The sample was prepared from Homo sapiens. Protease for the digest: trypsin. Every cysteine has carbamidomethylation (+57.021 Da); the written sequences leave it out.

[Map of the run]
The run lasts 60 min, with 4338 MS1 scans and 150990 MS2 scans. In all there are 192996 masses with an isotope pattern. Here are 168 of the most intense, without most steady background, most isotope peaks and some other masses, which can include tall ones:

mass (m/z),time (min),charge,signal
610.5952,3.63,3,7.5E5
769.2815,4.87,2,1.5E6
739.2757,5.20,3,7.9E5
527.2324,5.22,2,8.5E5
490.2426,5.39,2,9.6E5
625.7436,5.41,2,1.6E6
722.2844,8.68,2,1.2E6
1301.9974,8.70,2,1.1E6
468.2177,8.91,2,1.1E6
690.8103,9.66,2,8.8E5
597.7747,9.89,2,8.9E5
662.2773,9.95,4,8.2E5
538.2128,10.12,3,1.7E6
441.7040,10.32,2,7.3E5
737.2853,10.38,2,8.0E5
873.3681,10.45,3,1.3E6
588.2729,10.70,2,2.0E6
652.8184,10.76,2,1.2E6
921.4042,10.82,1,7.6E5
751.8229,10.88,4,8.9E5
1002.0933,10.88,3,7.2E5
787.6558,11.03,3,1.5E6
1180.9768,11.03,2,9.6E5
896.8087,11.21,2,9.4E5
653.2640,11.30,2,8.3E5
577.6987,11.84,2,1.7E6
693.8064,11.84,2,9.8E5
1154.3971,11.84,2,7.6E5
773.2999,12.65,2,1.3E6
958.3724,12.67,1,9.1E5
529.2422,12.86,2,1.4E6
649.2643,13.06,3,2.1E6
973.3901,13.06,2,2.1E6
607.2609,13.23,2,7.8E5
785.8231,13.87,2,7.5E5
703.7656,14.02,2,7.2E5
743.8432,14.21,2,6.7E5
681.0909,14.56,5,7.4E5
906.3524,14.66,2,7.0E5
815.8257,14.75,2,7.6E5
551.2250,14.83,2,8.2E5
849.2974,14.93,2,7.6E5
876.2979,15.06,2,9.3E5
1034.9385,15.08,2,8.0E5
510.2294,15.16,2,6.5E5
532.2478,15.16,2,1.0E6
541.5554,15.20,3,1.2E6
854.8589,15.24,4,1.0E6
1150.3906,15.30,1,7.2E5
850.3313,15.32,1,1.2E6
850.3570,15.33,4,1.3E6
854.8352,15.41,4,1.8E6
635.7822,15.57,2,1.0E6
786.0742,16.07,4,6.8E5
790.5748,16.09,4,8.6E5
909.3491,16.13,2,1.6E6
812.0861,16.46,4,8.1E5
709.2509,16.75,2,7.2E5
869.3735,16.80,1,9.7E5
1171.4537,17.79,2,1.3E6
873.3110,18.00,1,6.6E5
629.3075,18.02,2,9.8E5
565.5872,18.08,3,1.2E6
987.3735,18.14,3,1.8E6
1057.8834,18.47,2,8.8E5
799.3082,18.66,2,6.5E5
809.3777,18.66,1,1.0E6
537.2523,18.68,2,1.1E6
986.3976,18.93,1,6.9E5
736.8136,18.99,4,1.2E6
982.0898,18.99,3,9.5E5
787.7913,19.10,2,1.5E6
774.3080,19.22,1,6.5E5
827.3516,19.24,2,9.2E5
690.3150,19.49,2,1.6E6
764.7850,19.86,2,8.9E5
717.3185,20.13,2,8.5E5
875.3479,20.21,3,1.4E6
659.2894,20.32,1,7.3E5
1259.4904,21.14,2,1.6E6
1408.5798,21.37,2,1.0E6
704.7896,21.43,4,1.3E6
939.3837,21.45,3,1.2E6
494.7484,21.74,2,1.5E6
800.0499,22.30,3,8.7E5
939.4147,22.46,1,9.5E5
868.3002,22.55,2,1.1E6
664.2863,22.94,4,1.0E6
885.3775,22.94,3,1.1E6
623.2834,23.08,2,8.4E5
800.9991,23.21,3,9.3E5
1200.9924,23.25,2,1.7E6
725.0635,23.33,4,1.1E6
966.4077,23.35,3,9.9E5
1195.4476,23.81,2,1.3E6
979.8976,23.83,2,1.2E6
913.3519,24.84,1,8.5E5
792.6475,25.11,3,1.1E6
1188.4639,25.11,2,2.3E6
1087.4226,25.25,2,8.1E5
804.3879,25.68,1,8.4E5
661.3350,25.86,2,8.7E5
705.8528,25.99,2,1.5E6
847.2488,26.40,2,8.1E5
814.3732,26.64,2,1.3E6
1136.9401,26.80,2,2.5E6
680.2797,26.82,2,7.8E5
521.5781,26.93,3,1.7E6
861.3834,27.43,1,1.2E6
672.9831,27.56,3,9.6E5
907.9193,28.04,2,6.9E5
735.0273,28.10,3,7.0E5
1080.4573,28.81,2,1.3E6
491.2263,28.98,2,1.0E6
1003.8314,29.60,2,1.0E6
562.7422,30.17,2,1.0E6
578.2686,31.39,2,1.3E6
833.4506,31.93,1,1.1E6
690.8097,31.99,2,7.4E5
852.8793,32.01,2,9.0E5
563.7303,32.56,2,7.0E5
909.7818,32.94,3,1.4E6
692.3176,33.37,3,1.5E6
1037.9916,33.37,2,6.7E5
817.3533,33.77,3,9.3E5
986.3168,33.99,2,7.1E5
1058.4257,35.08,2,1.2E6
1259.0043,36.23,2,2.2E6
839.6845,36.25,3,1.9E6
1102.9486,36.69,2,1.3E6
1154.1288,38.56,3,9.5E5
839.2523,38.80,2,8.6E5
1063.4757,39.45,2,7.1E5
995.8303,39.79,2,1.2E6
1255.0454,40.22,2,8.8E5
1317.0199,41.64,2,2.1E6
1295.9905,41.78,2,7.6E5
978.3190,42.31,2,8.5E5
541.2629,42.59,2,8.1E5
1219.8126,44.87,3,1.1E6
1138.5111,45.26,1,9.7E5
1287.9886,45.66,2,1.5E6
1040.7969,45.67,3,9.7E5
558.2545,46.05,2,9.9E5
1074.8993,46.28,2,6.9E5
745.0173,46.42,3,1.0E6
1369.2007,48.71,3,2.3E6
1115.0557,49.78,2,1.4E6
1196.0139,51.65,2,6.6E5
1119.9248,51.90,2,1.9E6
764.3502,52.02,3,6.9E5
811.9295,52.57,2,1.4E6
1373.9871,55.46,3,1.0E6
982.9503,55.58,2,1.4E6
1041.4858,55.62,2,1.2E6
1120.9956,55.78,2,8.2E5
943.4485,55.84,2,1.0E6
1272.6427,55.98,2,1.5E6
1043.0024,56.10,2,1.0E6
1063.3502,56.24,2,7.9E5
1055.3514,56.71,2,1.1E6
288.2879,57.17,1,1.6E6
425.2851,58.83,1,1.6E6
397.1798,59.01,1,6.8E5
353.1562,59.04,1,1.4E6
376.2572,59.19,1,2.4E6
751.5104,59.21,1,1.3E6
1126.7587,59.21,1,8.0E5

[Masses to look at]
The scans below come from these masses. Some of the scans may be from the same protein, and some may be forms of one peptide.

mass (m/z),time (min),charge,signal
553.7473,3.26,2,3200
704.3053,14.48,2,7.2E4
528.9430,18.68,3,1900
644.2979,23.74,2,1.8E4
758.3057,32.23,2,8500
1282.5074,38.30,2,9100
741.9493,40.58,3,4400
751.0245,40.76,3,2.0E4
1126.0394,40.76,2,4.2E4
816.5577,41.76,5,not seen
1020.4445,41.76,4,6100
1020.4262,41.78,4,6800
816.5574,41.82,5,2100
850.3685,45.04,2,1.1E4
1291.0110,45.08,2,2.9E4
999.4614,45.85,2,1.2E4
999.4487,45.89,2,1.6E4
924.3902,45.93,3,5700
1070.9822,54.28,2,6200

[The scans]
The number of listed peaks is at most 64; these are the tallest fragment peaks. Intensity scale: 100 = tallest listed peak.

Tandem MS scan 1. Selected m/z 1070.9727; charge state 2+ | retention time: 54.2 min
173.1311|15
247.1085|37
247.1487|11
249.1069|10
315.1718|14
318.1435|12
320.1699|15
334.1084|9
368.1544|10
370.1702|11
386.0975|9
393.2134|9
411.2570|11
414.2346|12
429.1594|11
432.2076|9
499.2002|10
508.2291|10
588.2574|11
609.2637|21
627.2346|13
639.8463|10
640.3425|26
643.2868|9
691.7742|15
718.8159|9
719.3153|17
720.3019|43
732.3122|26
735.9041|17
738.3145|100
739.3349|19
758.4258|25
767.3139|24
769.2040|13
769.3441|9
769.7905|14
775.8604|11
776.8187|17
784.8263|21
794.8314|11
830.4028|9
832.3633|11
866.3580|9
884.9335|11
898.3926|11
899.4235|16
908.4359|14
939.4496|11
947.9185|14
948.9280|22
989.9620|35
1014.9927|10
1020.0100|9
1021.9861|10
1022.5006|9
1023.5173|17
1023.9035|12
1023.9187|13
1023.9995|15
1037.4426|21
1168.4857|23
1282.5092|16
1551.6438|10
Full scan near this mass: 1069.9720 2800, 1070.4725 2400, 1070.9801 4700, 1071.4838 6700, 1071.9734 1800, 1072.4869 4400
Fragment assignments: 247.1085 (y2); 414.2346 (int VSLN); 429.1594 (int EPSD); 508.2291 (b4); 609.2637 (b5); 640.3425 (b6-98); 691.7742 (b12^2+); 720.3019 (b6-18); 732.3122 (b13-18^2+); 738.3145 (b6); 784.8263 (b14^2+); 832.3633 (b15-18^2+); 898.3926 (b16^2+); 939.4496 (b9-98); 947.9185 (b17^2+); 1021.9861 (prec-98^2+); 1037.4426 (b9); 1551.6438 (b14-17)
Top hit: RLS(ph)ATEPSDEDTVSLNVPM [80%]
From: Leucine-rich repeat and calponin homology domain-containing protein 1 (LRCH1, Q9Y2L9), if the peptide is right

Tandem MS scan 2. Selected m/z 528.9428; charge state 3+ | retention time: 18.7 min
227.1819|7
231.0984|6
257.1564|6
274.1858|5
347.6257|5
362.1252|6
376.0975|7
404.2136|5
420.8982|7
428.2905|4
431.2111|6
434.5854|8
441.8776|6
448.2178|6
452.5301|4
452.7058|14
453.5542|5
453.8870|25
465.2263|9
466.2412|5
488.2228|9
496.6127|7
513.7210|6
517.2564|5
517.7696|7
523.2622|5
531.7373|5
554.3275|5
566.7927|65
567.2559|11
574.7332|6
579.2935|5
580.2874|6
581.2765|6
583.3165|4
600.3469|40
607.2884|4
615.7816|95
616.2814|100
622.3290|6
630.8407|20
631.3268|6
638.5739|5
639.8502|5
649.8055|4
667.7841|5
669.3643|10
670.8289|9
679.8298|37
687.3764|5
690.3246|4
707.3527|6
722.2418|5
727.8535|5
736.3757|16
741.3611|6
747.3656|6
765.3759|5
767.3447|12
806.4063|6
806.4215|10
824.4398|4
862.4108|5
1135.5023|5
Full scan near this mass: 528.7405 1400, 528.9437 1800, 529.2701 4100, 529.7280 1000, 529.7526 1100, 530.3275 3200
Fragment assignments: 257.1564 (y2-17); 274.1858 (y2); 376.0975 (int AHS(ph)); 452.7058 (y7^2+); 453.5542 (y12^3+); 488.2228 (y8^2+); 523.2622 (prec-17^3+); 531.7373 (y9^2+); 566.7927 (y11-98^2+); 567.2559 (y10^2+); 583.3165 (y5-17); 600.3469 (y5); 615.7816 (y11^2+); 616.2814 (y11^2+ M+1); 630.8407 (y12-98^2+); 669.3643 (y6-98); 670.8289 (y12-18^2+); 679.8298 (y12^2+); 687.3764 (y13-98^2+); 727.8535 (y13-17^2+); 736.3757 (y13^2+); 767.3447 (y6); 806.4215 (y7-98)
Top hit: ILKPASAHS(ph)PTQVR [98%]
From: Tubulinyl-Tyr carboxypeptidase 2 (VASH2, Q86V25)

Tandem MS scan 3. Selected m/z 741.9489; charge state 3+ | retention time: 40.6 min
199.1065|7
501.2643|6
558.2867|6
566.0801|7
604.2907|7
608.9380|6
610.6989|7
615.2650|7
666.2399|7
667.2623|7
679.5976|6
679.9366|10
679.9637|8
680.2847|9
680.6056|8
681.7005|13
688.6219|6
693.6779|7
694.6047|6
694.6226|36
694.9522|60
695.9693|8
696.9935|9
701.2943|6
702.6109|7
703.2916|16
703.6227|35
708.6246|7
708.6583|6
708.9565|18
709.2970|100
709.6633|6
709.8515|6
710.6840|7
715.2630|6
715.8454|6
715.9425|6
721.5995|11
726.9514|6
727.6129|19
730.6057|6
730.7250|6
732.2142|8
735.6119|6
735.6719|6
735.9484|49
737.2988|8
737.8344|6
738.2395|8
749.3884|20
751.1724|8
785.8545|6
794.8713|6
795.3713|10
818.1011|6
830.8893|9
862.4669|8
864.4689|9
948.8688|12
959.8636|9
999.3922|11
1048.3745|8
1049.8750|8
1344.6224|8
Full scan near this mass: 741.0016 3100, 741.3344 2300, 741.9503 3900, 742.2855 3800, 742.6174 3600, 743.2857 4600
Fragment assignments: no ion series assigned
Top hit: no reliable match

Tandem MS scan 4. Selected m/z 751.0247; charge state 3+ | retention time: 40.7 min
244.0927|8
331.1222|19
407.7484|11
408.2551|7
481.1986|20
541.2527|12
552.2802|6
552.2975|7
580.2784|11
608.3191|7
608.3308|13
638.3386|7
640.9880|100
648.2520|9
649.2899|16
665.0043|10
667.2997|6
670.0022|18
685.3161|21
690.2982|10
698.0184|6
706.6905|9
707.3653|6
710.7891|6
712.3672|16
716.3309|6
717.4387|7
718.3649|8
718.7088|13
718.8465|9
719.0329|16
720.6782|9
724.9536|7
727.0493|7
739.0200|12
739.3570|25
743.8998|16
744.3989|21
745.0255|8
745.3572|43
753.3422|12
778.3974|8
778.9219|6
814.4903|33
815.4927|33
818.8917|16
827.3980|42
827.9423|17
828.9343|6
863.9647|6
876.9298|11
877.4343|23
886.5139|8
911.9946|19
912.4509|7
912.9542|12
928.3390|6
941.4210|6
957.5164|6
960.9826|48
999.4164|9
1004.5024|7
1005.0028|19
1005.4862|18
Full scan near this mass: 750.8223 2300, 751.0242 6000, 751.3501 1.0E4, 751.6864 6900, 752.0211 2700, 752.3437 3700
Fragment assignments: 244.0927 (b2); 331.1222 (b3); 407.7484 (y7^2+); 481.1986 (b5-18); 640.9880 (y18^3+); 667.2997 (b7-98); 670.0022 (y19^3+); 717.4387 (y6); 718.3649 (prec-98^3+); 743.8998 (y14^2+); 744.3989 (y14^2+ M+1); 745.0255 (prec-18^3+); 745.3572 (prec-17^3+); 814.4903 (y7); 815.4927 (y7 M+1); 818.8917 (y15-17^2+); 827.3980 (y15^2+); 827.9423 (y16-98^2+); 876.9298 (y16^2+); 911.9946 (y18-98^2+); 912.4509 (y17^2+); 912.9542 (y17^2+ M+1); 960.9826 (y18^2+); 1004.5024 (y19^2+)
Top hit: ENSPAVS(ph)PTTNSTAPFGLKPR [80%]
From: Leucine-rich repeat and calponin homology domain-containing protein 1 (LRCH1, Q9Y2L9), if the peptide is right

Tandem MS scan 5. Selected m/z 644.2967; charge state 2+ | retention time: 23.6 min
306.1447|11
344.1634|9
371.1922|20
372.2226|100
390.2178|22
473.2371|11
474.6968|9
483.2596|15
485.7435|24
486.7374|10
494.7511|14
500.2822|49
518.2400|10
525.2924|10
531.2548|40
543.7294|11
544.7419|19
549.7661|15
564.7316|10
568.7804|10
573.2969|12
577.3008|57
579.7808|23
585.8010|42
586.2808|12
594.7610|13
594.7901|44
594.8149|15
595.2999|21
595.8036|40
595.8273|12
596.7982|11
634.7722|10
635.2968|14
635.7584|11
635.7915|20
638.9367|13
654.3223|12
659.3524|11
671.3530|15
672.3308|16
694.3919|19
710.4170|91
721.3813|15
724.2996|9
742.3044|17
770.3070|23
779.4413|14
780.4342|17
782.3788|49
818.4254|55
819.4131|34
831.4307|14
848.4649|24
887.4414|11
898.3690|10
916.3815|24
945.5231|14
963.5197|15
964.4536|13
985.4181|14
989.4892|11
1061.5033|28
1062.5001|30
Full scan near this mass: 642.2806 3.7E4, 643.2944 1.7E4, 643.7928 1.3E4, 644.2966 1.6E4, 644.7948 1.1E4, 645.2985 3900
Fragment assignments: 306.1447 (b3-18); 372.2226 (y3); 483.2596 (y4-17); 500.2822 (y4); 531.2548 (y9^2+); 579.7808 (y10^2+); 635.2968 (prec-18^2+); 635.7915 (prec-17^2+); 710.4170 (y6); 770.3070 (b7-18); 779.4413 (y7-98); 898.3690 (b8-18); 916.3815 (b8); 963.5197 (y9-98); 964.4536 (y8); 1061.5033 (y9); 1062.5001 (y9 M+1)
Top hit: EPPSS(ph)PLQPQK [95%]
From: La-related protein 4B (LARP4B, Q92615)

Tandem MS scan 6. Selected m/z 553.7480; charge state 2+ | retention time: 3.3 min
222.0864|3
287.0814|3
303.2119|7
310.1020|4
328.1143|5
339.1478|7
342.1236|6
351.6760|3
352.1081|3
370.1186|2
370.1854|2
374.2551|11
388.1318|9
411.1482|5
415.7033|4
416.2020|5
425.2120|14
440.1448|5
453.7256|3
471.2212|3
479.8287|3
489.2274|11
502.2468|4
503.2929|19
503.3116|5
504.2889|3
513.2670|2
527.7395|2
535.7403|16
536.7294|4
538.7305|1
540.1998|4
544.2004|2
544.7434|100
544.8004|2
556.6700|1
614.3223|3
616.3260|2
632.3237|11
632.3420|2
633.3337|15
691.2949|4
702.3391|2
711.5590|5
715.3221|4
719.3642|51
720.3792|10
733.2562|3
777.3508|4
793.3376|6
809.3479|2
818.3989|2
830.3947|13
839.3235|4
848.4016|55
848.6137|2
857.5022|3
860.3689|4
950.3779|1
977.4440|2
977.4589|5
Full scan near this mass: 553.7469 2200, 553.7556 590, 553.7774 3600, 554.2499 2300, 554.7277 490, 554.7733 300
Fragment assignments: no ion series assigned
Top hit: no peptide assigned

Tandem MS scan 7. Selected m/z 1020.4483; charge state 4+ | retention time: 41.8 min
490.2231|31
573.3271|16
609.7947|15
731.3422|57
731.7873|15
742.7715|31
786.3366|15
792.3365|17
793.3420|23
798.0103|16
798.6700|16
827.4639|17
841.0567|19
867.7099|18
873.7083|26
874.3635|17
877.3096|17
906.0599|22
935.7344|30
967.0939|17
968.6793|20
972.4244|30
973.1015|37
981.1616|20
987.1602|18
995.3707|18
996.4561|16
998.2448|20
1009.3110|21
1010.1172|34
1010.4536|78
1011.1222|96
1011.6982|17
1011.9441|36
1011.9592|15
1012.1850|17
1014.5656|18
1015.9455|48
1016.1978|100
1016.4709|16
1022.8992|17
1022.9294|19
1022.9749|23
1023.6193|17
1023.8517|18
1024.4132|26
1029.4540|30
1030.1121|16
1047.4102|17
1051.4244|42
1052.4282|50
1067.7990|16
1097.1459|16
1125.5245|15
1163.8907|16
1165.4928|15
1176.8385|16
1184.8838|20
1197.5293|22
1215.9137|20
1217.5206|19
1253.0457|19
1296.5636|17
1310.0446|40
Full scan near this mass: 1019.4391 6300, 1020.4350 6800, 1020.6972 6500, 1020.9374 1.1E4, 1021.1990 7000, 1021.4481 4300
Fragment assignments: 490.2231 (y4); 731.3422 (y14^2+); 792.3365 (y7); 798.0103 (b19^3+); 972.4244 (b24^3+); 1010.1172 (b25^3+); 1010.4536 (b25^3+ M+1); 1015.9455 (prec-18^4+); 1016.1978 (prec-17^4+); 1051.4244 (y10); 1052.4282 (y10 M+1)
Top hit: EDSCHRLS(ph)PVKGEFHQEFQPEPSLLGDSTNSGEER [50%] or EDS(ph)CHRLSPVKGEFHQEFQPEPSLLGDSTNSGEER [10%]
Localization is not certain.
From: Leucine-rich repeat and calponin homology domain-containing protein 1 (LRCH1, Q9Y2L9), if the peptide is right

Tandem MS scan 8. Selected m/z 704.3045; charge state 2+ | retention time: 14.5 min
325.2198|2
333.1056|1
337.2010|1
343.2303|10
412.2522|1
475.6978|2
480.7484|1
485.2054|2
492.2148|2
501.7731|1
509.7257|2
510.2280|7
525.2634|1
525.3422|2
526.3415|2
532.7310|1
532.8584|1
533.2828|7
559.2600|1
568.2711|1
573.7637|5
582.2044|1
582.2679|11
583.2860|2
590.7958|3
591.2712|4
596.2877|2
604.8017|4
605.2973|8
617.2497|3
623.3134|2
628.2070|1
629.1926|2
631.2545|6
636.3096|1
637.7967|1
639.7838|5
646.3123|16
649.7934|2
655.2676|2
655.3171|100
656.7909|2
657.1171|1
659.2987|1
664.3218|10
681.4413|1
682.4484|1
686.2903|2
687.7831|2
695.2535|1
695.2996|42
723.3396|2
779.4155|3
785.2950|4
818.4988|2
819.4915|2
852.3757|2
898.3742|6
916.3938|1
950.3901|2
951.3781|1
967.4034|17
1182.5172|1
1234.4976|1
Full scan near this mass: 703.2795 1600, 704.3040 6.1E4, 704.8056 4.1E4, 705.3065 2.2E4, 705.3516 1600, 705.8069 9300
Fragment assignments: 325.2198 (y3-18); 343.2303 (y3); 412.2522 (y4-98); 492.2148 (y4-18); 510.2280 (y4); 525.3422 (y5-98); 532.7310 (b9-98^2+); 533.2828 (y9-98^2+); 573.7637 (y9-17^2+); 582.2679 (y9^2+); 590.7958 (y10-98^2+); 605.2973 (y5-18); 623.3134 (y5); 629.1926 (b5); 631.2545 (b10^2+); 639.7838 (y10^2+); 655.3171 (prec-98^2+); 681.4413 (y6-98); 695.2996 (prec-18^2+); 779.4155 (y6); 785.2950 (b6); 818.4988 (y7-98); 898.3742 (b7); 967.4034 (b8-98)
Top hit: EDSCHRLS(ph)PVK [99%]
From: Leucine-rich repeat and calponin homology domain-containing protein 1 (LRCH1, Q9Y2L9)

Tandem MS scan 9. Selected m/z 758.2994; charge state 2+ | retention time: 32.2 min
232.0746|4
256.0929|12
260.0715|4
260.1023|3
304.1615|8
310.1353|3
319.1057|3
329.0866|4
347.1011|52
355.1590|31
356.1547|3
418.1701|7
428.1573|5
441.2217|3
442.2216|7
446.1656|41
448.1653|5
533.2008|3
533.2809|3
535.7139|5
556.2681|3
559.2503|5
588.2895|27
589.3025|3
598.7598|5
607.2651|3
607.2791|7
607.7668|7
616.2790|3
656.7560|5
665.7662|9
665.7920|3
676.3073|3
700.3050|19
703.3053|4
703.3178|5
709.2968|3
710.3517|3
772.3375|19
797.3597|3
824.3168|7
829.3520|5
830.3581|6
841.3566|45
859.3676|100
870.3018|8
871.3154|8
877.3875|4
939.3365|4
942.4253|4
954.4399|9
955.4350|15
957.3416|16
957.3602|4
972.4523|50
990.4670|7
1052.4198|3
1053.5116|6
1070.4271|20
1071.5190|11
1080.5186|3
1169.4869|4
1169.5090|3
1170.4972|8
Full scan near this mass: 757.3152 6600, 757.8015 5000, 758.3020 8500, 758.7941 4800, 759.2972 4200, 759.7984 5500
Fragment assignments: 232.0746 (int AC); 304.1615 (y2); 319.1057 (a3); 329.0866 (b3-18); 347.1011 (b3); 428.1573 (b4-18); 441.2217 (y3); 446.1656 (b4); 535.7139 (y8^2+); 559.2503 (b5); 588.2895 (y4); 616.2790 (y10-98^2+); 656.7560 (y10-17^2+); 703.3178 (y5); 772.3375 (y6-98); 859.3676 (y7-98); 870.3018 (y6); 939.3365 (y7-18); 957.3416 (y7); 972.4523 (y8-98); 1052.4198 (y8-18); 1070.4271 (y8); 1071.5190 (y9-98); 1169.5090 (y9)
Top hit: DACVISS(ph)DFHER [98%]
From: Transmembrane 9 superfamily member 2 (TM9SF2, Q99805)

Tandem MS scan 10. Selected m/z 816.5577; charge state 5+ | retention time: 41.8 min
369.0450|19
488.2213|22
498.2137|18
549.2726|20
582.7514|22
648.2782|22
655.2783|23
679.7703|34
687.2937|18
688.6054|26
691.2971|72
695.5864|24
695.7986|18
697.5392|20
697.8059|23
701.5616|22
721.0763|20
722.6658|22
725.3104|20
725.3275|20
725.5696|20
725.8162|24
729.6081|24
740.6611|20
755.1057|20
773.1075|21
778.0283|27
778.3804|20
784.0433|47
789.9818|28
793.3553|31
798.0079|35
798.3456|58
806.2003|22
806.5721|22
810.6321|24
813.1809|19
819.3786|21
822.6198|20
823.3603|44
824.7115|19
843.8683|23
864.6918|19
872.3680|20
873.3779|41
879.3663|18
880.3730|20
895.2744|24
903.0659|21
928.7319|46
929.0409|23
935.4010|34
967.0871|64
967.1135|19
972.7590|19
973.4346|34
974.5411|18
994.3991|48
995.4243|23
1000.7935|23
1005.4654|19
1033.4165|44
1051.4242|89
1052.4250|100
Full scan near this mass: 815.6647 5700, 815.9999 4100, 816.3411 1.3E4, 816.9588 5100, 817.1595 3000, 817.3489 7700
Fragment assignments: 582.7514 (y11^2+); 691.2971 (y6); 798.0079 (b19^3+); 798.3456 (b19^3+ M+1); 873.3779 (b21^3+); 879.3663 (y8); 880.3730 (b7-18); 973.4346 (y18-17^2+); 994.3991 (y9); 1005.4654 (y27^3+); 1033.4165 (y10-18); 1051.4242 (y10); 1052.4250 (y10 M+1)
Top hit: EDSCHRLS(ph)PVKGEFHQEFQPEPSLLGDSTNSGEER [50%] or EDS(ph)CHRLSPVKGEFHQEFQPEPSLLGDSTNSGEER [10%]
Localization is not certain.
From: Leucine-rich repeat and calponin homology domain-containing protein 1 (LRCH1, Q9Y2L9), if the peptide is right

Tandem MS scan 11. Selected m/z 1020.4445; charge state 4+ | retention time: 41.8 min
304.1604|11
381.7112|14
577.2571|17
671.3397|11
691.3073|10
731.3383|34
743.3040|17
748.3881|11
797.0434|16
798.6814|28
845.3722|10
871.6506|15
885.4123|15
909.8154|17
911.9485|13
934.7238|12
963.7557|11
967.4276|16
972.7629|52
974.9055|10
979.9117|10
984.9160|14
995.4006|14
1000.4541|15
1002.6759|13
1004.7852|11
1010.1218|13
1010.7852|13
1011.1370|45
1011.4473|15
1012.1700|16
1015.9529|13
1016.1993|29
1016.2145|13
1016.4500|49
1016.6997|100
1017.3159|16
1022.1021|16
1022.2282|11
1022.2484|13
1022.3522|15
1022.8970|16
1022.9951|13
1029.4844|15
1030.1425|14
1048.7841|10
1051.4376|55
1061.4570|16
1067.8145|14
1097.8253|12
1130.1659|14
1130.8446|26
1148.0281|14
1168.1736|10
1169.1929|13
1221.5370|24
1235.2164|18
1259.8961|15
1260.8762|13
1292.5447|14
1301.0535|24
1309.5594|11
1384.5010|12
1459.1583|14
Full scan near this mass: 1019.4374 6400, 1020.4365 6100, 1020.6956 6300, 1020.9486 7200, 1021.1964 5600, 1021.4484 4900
Fragment assignments: 304.1604 (y2); 577.2571 (y5); 691.3073 (y6); 731.3383 (y14^2+); 934.7238 (b23^3+); 1010.1218 (b25^3+); 1015.9529 (prec-18^4+); 1016.1993 (prec-17^4+); 1016.4500 (prec-17^4+ M+1); 1016.6997 (prec-17^4+ M+2); 1051.4376 (y10); 1130.1659 (b29^3+); 1168.1736 (b30^3+); 1301.0535 (b21-17^2+); 1309.5594 (b21^2+); 1459.1583 (y26^2+)
Top hit: EDSCHRLS(ph)PVKGEFHQEFQPEPSLLGDSTNSGEER [50%] or EDS(ph)CHRLSPVKGEFHQEFQPEPSLLGDSTNSGEER [10%]
Localization is not certain.
From: Leucine-rich repeat and calponin homology domain-containing protein 1 (LRCH1, Q9Y2L9), if the peptide is right

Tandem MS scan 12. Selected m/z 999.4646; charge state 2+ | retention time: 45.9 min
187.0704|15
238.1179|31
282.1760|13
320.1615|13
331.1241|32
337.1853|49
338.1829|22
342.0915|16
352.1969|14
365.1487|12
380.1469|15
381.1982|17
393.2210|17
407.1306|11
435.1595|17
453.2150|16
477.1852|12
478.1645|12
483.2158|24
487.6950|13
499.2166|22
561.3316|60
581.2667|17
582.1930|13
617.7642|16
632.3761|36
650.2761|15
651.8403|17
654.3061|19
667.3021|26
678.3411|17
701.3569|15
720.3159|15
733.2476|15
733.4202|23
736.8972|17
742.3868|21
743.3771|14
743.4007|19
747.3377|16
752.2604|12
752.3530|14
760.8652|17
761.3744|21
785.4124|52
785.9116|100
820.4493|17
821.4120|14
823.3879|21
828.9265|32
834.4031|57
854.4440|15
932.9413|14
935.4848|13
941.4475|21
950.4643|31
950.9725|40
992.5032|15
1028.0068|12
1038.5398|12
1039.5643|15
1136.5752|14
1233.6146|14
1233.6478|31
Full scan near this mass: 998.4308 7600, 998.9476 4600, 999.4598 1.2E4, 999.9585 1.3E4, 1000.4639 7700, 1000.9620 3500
Fragment assignments: 331.1241 (b3); 435.1595 (int PAVS(ph)); 499.2166 (b5); 561.3316 (y5); 581.2667 (b6-17); 632.3761 (y6); 651.8403 (y13-98^2+); 667.3021 (b7-98); 733.4202 (y7); 736.8972 (y15-98^2+); 785.4124 (y16-98^2+); 820.4493 (y8); 828.9265 (y17-98^2+); 834.4031 (y16^2+); 950.4643 (prec-98^2+); 950.9725 (prec-98^2+ M+1); 1136.5752 (y11); 1233.6478 (y12)
Top hit: ENSPAVS(ph)PTTNSTAPFGLK [99%]
From: Leucine-rich repeat and calponin homology domain-containing protein 1 (LRCH1, Q9Y2L9)

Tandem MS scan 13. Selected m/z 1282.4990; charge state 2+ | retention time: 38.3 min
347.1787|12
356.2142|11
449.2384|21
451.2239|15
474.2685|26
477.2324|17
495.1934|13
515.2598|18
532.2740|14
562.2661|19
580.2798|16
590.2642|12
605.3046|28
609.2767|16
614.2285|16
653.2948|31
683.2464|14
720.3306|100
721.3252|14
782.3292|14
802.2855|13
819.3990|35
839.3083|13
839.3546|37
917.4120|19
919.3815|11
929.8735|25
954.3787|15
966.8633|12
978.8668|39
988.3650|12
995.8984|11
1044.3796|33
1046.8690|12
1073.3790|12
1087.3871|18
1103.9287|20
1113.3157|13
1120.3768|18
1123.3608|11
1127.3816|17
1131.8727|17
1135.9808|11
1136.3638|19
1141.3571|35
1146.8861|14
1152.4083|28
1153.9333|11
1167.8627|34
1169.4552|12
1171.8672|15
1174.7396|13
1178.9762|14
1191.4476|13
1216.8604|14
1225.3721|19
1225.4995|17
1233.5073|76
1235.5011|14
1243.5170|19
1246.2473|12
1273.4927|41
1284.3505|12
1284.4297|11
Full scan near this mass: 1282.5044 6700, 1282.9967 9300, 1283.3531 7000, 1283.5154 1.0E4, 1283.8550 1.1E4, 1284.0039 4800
Fragment assignments: 449.2384 (a4); 451.2239 (y3); 477.2324 (b4); 590.2642 (b5-18); 653.2948 (y5); 782.3292 (y6); 839.3546 (y7); 929.8735 (y17-98^2+); 954.3787 (y8); 978.8668 (y17^2+); 1044.3796 (y18^2+); 1152.4083 (y20^2+); 1233.5073 (prec-98^2+); 1273.4927 (prec-18^2+)
Top hit: IFSEMPEGESAQHS(ph)DGESDFER [85%]
From: Zinc finger and SCAN domain-containing protein 2 (ZSCAN2, Q7Z7L9)

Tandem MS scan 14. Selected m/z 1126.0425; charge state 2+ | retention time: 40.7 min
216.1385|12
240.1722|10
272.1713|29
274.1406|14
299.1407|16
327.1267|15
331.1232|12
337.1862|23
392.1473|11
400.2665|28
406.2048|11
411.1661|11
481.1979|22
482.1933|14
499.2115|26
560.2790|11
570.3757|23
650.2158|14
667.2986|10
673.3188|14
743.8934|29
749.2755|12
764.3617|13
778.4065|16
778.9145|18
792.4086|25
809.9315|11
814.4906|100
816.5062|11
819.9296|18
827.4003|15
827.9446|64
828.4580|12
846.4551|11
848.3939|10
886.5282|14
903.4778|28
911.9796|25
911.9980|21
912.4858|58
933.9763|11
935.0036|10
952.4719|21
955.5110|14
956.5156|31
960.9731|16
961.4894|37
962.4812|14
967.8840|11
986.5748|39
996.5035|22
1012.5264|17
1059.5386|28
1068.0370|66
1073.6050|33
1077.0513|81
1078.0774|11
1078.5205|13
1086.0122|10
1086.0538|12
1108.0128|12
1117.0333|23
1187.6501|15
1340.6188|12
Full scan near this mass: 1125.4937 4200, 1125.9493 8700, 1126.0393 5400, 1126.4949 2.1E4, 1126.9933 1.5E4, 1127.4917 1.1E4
Compared with scan 12, the neutral mass is about 253.16 Da heavier. The peaks in common include that scan's b3 and b5. Moved by the same mass, divided by the ion's charge: that scan's y5 to 814.4906 (y7 here), y7 to 986.5748 (y9 here), y8 to 1073.6050 (y10 here), y16^2+ to 960.9731 (y18^2+ here).
Fragment assignments: 272.1713 (y2); 331.1232 (b3); 400.2665 (y3); 481.1979 (b5-18); 499.2115 (b5); 570.3757 (y5); 667.2986 (b7-98); 743.8934 (y14^2+); 764.3617 (b8-98); 778.4065 (y15-98^2+); 778.9145 (y15-98^2+ M+1); 814.4906 (y7); 827.4003 (y15^2+); 827.9446 (y16-98^2+); 911.9980 (y18-98^2+); 952.4719 (y18-17^2+); 955.5110 (y19-98^2+); 960.9731 (y18^2+); 986.5748 (y9); 1012.5264 (y20-98^2+); 1073.6050 (y10); 1077.0513 (prec-98^2+); 1117.0333 (prec-18^2+); 1187.6501 (y11)
Top hit: ENSPAVS(ph)PTTNSTAPFGLKPR [98%]
From: Leucine-rich repeat and calponin homology domain-containing protein 1 (LRCH1, Q9Y2L9)

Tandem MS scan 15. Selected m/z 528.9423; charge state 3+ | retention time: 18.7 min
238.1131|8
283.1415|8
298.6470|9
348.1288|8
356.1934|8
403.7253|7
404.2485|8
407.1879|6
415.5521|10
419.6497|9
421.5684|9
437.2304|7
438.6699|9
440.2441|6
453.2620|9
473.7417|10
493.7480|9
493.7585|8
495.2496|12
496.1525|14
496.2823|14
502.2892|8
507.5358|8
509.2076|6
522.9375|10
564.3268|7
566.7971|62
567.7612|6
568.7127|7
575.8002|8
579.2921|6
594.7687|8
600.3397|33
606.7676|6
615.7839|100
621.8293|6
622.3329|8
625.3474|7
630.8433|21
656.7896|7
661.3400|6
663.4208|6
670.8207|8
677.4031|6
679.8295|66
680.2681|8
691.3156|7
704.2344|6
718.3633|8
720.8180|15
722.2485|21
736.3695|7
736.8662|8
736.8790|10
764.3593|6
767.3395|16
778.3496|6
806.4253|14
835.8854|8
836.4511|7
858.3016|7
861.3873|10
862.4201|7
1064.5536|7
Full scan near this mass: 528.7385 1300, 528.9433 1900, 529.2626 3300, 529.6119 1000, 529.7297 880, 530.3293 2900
Same precursor as scan 2 and at about the same time. Recurring here: scan 2's y5, y6, y11^2+, y12^2+ and y13^2+.
Fragment assignments: 496.2823 (prec-98^3+); 522.9375 (prec-18^3+); 566.7971 (y11-98^2+); 600.3397 (y5); 606.7676 (y11-18^2+); 615.7839 (y11^2+); 630.8433 (y12-98^2+); 663.4208 (b7-18); 670.8207 (y12-18^2+); 679.8295 (y12^2+); 736.3695 (y13^2+); 736.8662 (y13^2+ M+1); 767.3395 (y6); 806.4253 (y7-98)
Top hit: ILKPASAHS(ph)PTQVR [90%]
From: Tubulinyl-Tyr carboxypeptidase 2 (VASH2, Q86V25)

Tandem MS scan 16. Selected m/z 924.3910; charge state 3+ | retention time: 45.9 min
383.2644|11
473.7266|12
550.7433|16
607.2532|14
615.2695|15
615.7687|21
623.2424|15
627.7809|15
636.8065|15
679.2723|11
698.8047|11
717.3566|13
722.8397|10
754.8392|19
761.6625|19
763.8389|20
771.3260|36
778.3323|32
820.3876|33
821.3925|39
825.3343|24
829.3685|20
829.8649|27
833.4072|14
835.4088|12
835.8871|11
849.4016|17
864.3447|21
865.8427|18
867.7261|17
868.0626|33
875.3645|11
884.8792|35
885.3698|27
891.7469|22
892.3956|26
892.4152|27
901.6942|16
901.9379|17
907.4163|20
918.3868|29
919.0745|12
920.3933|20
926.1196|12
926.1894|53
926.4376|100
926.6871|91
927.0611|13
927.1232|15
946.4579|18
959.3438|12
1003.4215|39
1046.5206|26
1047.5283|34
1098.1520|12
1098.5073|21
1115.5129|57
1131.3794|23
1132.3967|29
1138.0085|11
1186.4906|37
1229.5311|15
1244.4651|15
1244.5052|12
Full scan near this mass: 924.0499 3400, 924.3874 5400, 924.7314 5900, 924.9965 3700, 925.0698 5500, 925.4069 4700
Fragment assignments: 550.7433 (b9^2+); 615.2695 (b10^2+); 615.7687 (b10^2+ M+1); 679.2723 (y12^2+); 698.8047 (b12-17^2+); 754.8392 (b13-18^2+); 763.8389 (b13^2+); 771.3260 (y14^2+); 820.3876 (b14^2+); 875.3645 (b7); 918.3868 (prec-17^3+); 959.3438 (y8); 1003.4215 (b8); 1131.3794 (y10); 1229.5311 (b10); 1244.4651 (y11)
Top hit: GEFHQEFQPEPSLLGDSTNS(ph)GEER picked at isotope +1 [35%] or GEFHQEFQPEPSLLGDS(ph)TNSGEER picked at isotope +1 [25%] or GEFHQEFQPEPSLLGDST(ph)NSGEER picked at isotope +1 [10%]
Localization is not certain.
From: Leucine-rich repeat and calponin homology domain-containing protein 1 (LRCH1, Q9Y2L9), if the peptide is right

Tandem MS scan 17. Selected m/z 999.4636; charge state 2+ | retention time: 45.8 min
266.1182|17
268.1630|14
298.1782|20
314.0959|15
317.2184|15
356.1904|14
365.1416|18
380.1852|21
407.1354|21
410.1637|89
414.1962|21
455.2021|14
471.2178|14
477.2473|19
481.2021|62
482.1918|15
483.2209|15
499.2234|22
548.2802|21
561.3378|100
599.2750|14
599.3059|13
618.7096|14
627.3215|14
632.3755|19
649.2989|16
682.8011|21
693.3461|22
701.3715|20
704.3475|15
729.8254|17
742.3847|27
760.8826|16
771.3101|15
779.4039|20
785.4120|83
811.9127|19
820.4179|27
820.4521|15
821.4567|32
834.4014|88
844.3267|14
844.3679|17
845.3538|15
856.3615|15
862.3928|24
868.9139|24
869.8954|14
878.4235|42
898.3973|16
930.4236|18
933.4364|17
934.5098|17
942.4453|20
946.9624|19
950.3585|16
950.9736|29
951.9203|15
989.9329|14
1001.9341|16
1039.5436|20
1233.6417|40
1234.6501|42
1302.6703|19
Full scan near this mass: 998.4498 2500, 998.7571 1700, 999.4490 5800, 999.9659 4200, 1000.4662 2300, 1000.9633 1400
Same precursor as scan 12 and at about the same time. Shared peaks include that scan's y5, y6, y8, y12 and y16^2+.
Fragment assignments: 268.1630 (int PAV); 314.0959 (b3-17); 317.2184 (y3); 410.1637 (b4-18); 414.1962 (int PTTN); 481.2021 (b5-18); 482.1918 (b5-17); 561.3378 (y5); 632.3755 (y6); 701.3715 (y14-98^2+); 785.4120 (y16-98^2+); 820.4521 (y8); 834.4014 (y16^2+); 844.3267 (b8-18); 868.9139 (y17-18^2+); 934.5098 (y9); 1233.6417 (y12); 1234.6501 (y12 M+1); 1302.6703 (y13-98)
Top hit: ENSPAVS(ph)PTTNSTAPFGLK [99%]
From: Leucine-rich repeat and calponin homology domain-containing protein 1 (LRCH1, Q9Y2L9)

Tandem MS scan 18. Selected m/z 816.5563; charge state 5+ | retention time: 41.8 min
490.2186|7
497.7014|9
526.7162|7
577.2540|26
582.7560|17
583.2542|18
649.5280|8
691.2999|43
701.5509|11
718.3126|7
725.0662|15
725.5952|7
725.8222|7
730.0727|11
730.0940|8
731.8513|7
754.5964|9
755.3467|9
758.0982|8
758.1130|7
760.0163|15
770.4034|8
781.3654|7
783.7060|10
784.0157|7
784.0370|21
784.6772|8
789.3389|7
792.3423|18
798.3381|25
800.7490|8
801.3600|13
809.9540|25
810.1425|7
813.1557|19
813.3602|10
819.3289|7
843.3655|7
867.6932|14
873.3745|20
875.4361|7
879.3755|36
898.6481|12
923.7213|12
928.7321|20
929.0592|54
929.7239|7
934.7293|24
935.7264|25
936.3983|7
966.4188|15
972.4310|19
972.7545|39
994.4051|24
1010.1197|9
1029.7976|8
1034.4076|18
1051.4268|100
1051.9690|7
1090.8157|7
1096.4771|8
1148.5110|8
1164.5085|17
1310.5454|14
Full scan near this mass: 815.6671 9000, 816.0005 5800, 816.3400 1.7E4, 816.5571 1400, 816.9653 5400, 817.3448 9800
Fragment assignments: 490.2186 (y4); 497.7014 (y9^2+); 577.2540 (y5); 582.7560 (y11^2+); 583.2542 (y11^2+ M+1); 691.2999 (y6); 792.3423 (y7); 813.1557 (prec-17^5+); 813.3602 (prec-17^5+ M+1); 873.3745 (b21^3+); 879.3755 (y8); 934.7293 (b23^3+); 972.4310 (b24^3+); 994.4051 (y9); 1010.1197 (b25^3+); 1034.4076 (y10-17); 1051.4268 (y10); 1096.4771 (b28^3+); 1164.5085 (y11)
Top hit: EDSCHRLS(ph)PVKGEFHQEFQPEPSLLGDSTNSGEER [75%] or EDS(ph)CHRLSPVKGEFHQEFQPEPSLLGDSTNSGEER [15%]
Localization is not certain.
From: Leucine-rich repeat and calponin homology domain-containing protein 1 (LRCH1, Q9Y2L9)

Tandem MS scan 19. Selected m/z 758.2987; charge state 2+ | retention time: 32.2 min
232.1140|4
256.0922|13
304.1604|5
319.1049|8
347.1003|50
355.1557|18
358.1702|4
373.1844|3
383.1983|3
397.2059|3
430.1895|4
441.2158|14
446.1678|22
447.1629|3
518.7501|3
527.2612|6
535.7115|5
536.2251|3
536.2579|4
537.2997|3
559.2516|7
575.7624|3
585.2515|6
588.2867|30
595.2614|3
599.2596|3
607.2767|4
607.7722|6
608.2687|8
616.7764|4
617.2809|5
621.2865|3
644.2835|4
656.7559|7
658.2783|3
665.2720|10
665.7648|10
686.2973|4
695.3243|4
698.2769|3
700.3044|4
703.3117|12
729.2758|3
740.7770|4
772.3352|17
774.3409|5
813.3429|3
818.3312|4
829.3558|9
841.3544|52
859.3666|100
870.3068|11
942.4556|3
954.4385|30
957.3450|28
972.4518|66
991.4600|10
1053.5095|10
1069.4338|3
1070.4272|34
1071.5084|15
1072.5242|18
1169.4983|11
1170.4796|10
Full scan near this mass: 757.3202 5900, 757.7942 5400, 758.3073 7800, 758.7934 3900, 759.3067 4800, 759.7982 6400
The same precursor as scan 9 and at about the same time. Recurring here: that scan's y3, y4, y5, y6, y7, y8, y8^2+ and y9.
Fragment assignments: 304.1604 (y2); 319.1049 (a3); 347.1003 (b3); 430.1895 (y7-98^2+); 441.2158 (y3); 446.1678 (b4); 535.7115 (y8^2+); 536.2579 (y9-98^2+); 559.2516 (b5); 585.2515 (y9^2+); 588.2867 (y4); 656.7559 (y10-17^2+); 665.2720 (y10^2+); 703.3117 (y5); 772.3352 (y6-98); 859.3666 (y7-98); 870.3068 (y6); 957.3450 (y7); 972.4518 (y8-98); 1070.4272 (y8); 1071.5084 (y9-98); 1169.4983 (y9)
Top hit: DACVISS(ph)DFHER [99%]
From: Transmembrane 9 superfamily member 2 (TM9SF2, Q99805)

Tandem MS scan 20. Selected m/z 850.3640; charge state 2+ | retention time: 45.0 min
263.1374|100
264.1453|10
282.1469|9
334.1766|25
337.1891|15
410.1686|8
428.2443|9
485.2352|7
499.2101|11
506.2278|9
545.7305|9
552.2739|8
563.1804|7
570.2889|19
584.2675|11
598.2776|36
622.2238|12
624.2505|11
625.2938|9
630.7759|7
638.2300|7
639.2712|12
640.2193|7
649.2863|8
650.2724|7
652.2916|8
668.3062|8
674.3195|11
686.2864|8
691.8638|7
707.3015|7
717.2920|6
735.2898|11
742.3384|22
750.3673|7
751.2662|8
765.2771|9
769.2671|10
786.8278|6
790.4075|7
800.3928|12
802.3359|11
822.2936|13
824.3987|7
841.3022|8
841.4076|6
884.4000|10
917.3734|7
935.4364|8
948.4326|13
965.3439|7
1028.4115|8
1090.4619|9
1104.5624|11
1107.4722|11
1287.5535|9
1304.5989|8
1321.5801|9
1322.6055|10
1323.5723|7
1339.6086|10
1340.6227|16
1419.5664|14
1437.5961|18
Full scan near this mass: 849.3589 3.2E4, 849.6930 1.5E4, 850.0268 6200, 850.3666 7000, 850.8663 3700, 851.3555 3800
Compared with scan 17, the neutral mass is about 298.20 Da lighter. Moved by the same mass: scan 17's y5 to 263.1374 (y2 here), y6 to 334.1766 (y3 here), y12 to 935.4364 (y9 here).
Fragment assignments: 263.1374 (y2); 334.1766 (y3); 410.1686 (b4-18); 499.2101 (b5); 570.2889 (a6); 598.2776 (b6); 765.2771 (b7); 935.4364 (y9); 1339.6086 (b14-98); 1340.6227 (b14-98 M+1); 1419.5664 (b14-18); 1437.5961 (b14)
Top hit: ENSPAVS(ph)PTTNSTAPF [80%]
From: Leucine-rich repeat and calponin homology domain-containing protein 1 (LRCH1, Q9Y2L9), if the peptide is right

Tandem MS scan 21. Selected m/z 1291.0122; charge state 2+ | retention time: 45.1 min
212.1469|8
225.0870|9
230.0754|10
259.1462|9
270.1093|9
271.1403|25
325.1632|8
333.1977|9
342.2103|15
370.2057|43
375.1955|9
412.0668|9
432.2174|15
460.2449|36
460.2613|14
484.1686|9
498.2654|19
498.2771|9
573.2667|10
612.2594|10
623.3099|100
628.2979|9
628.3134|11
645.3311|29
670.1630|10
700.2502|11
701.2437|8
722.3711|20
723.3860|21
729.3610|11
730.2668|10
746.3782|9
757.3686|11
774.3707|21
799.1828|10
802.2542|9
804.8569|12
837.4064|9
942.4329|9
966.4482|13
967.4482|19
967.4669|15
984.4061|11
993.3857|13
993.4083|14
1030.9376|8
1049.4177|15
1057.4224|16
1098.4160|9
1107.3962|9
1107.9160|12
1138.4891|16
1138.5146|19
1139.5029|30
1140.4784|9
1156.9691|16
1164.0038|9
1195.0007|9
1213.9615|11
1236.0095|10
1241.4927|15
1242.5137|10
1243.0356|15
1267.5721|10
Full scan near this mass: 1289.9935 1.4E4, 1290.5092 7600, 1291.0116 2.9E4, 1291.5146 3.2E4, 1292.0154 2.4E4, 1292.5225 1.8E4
Fragment assignments: 271.1403 (b3); 342.2103 (a4); 370.2057 (b4); 460.2449 (y4); 498.2654 (b5); 623.3099 (y5); 628.3134 (b6-17); 645.3311 (b6); 722.3711 (y6); 746.3782 (a7); 774.3707 (b7); 837.4064 (y7); 966.4482 (y8); 993.4083 (y17-98^2+); 1057.4224 (y18-98^2+); 1138.4891 (y10)
Top hit: GVNVQFES(ph)DEEEGDEDVYGEVR [99%]
From: U5 small nuclear ribonucleoprotein 200 kDa helicase (SNRNP200, O75643)

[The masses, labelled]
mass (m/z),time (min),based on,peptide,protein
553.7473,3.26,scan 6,unknown,-
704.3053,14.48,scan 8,EDSCHRLS(ph)PVK,LRCH1
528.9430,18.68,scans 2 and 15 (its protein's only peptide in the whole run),ILKPASAHS(ph)PTQVR,VASH2 (rests on one peptide)
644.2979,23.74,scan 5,EPPSS(ph)PLQPQK,LARP4B
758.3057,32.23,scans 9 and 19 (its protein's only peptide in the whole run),DACVISS(ph)DFHER,TM9SF2 (rests on one peptide)
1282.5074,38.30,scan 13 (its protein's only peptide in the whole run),IFSEMPEGESAQHS(ph)DGESDFER,ZSCAN2 (rests on one peptide)
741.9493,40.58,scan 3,unknown,-
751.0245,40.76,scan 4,ENSPAVS(ph)PTTNSTAPFGLKPR (uncertain),"LRCH1, if the peptide is right"
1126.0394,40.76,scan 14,ENSPAVS(ph)PTTNSTAPFGLKPR,LRCH1
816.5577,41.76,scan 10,EDSCHRLS(ph)PVKGEFHQEFQPEPSLLGDSTNSGEER (uncertain),"LRCH1, if the peptide is right"
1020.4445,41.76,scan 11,EDSCHRLS(ph)PVKGEFHQEFQPEPSLLGDSTNSGEER (uncertain),"LRCH1, if the peptide is right"
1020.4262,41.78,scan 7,EDSCHRLS(ph)PVKGEFHQEFQPEPSLLGDSTNSGEER (uncertain),"LRCH1, if the peptide is right"
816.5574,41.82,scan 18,EDSCHRLS(ph)PVKGEFHQEFQPEPSLLGDSTNSGEER (site uncertain),LRCH1
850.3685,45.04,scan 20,ENSPAVS(ph)PTTNSTAPF (uncertain),"LRCH1, if the peptide is right"
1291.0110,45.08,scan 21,GVNVQFES(ph)DEEEGDEDVYGEVR,SNRNP200
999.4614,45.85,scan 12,ENSPAVS(ph)PTTNSTAPFGLK,LRCH1
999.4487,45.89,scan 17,ENSPAVS(ph)PTTNSTAPFGLK,LRCH1
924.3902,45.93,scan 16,GEFHQEFQPEPSLLGDSTNS(ph)GEER picked at isotope +1 (only a guess),"LRCH1, if the peptide is right"
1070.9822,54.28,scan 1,RLS(ph)ATEPSDEDTVSLNVPM (uncertain),"LRCH1, if the peptide is right"

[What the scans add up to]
- Scans 8, 12, 14, 17 and 18: 4 peptides of Leucine-rich repeat and calponin homology domain-containing protein 1 (LRCH1, Q9Y2L9). These scans cover residues 363-397 and 530-550 of its 728 residues. Scans 1, 4, 7, 10, 11, 16 and 20 may belong here too.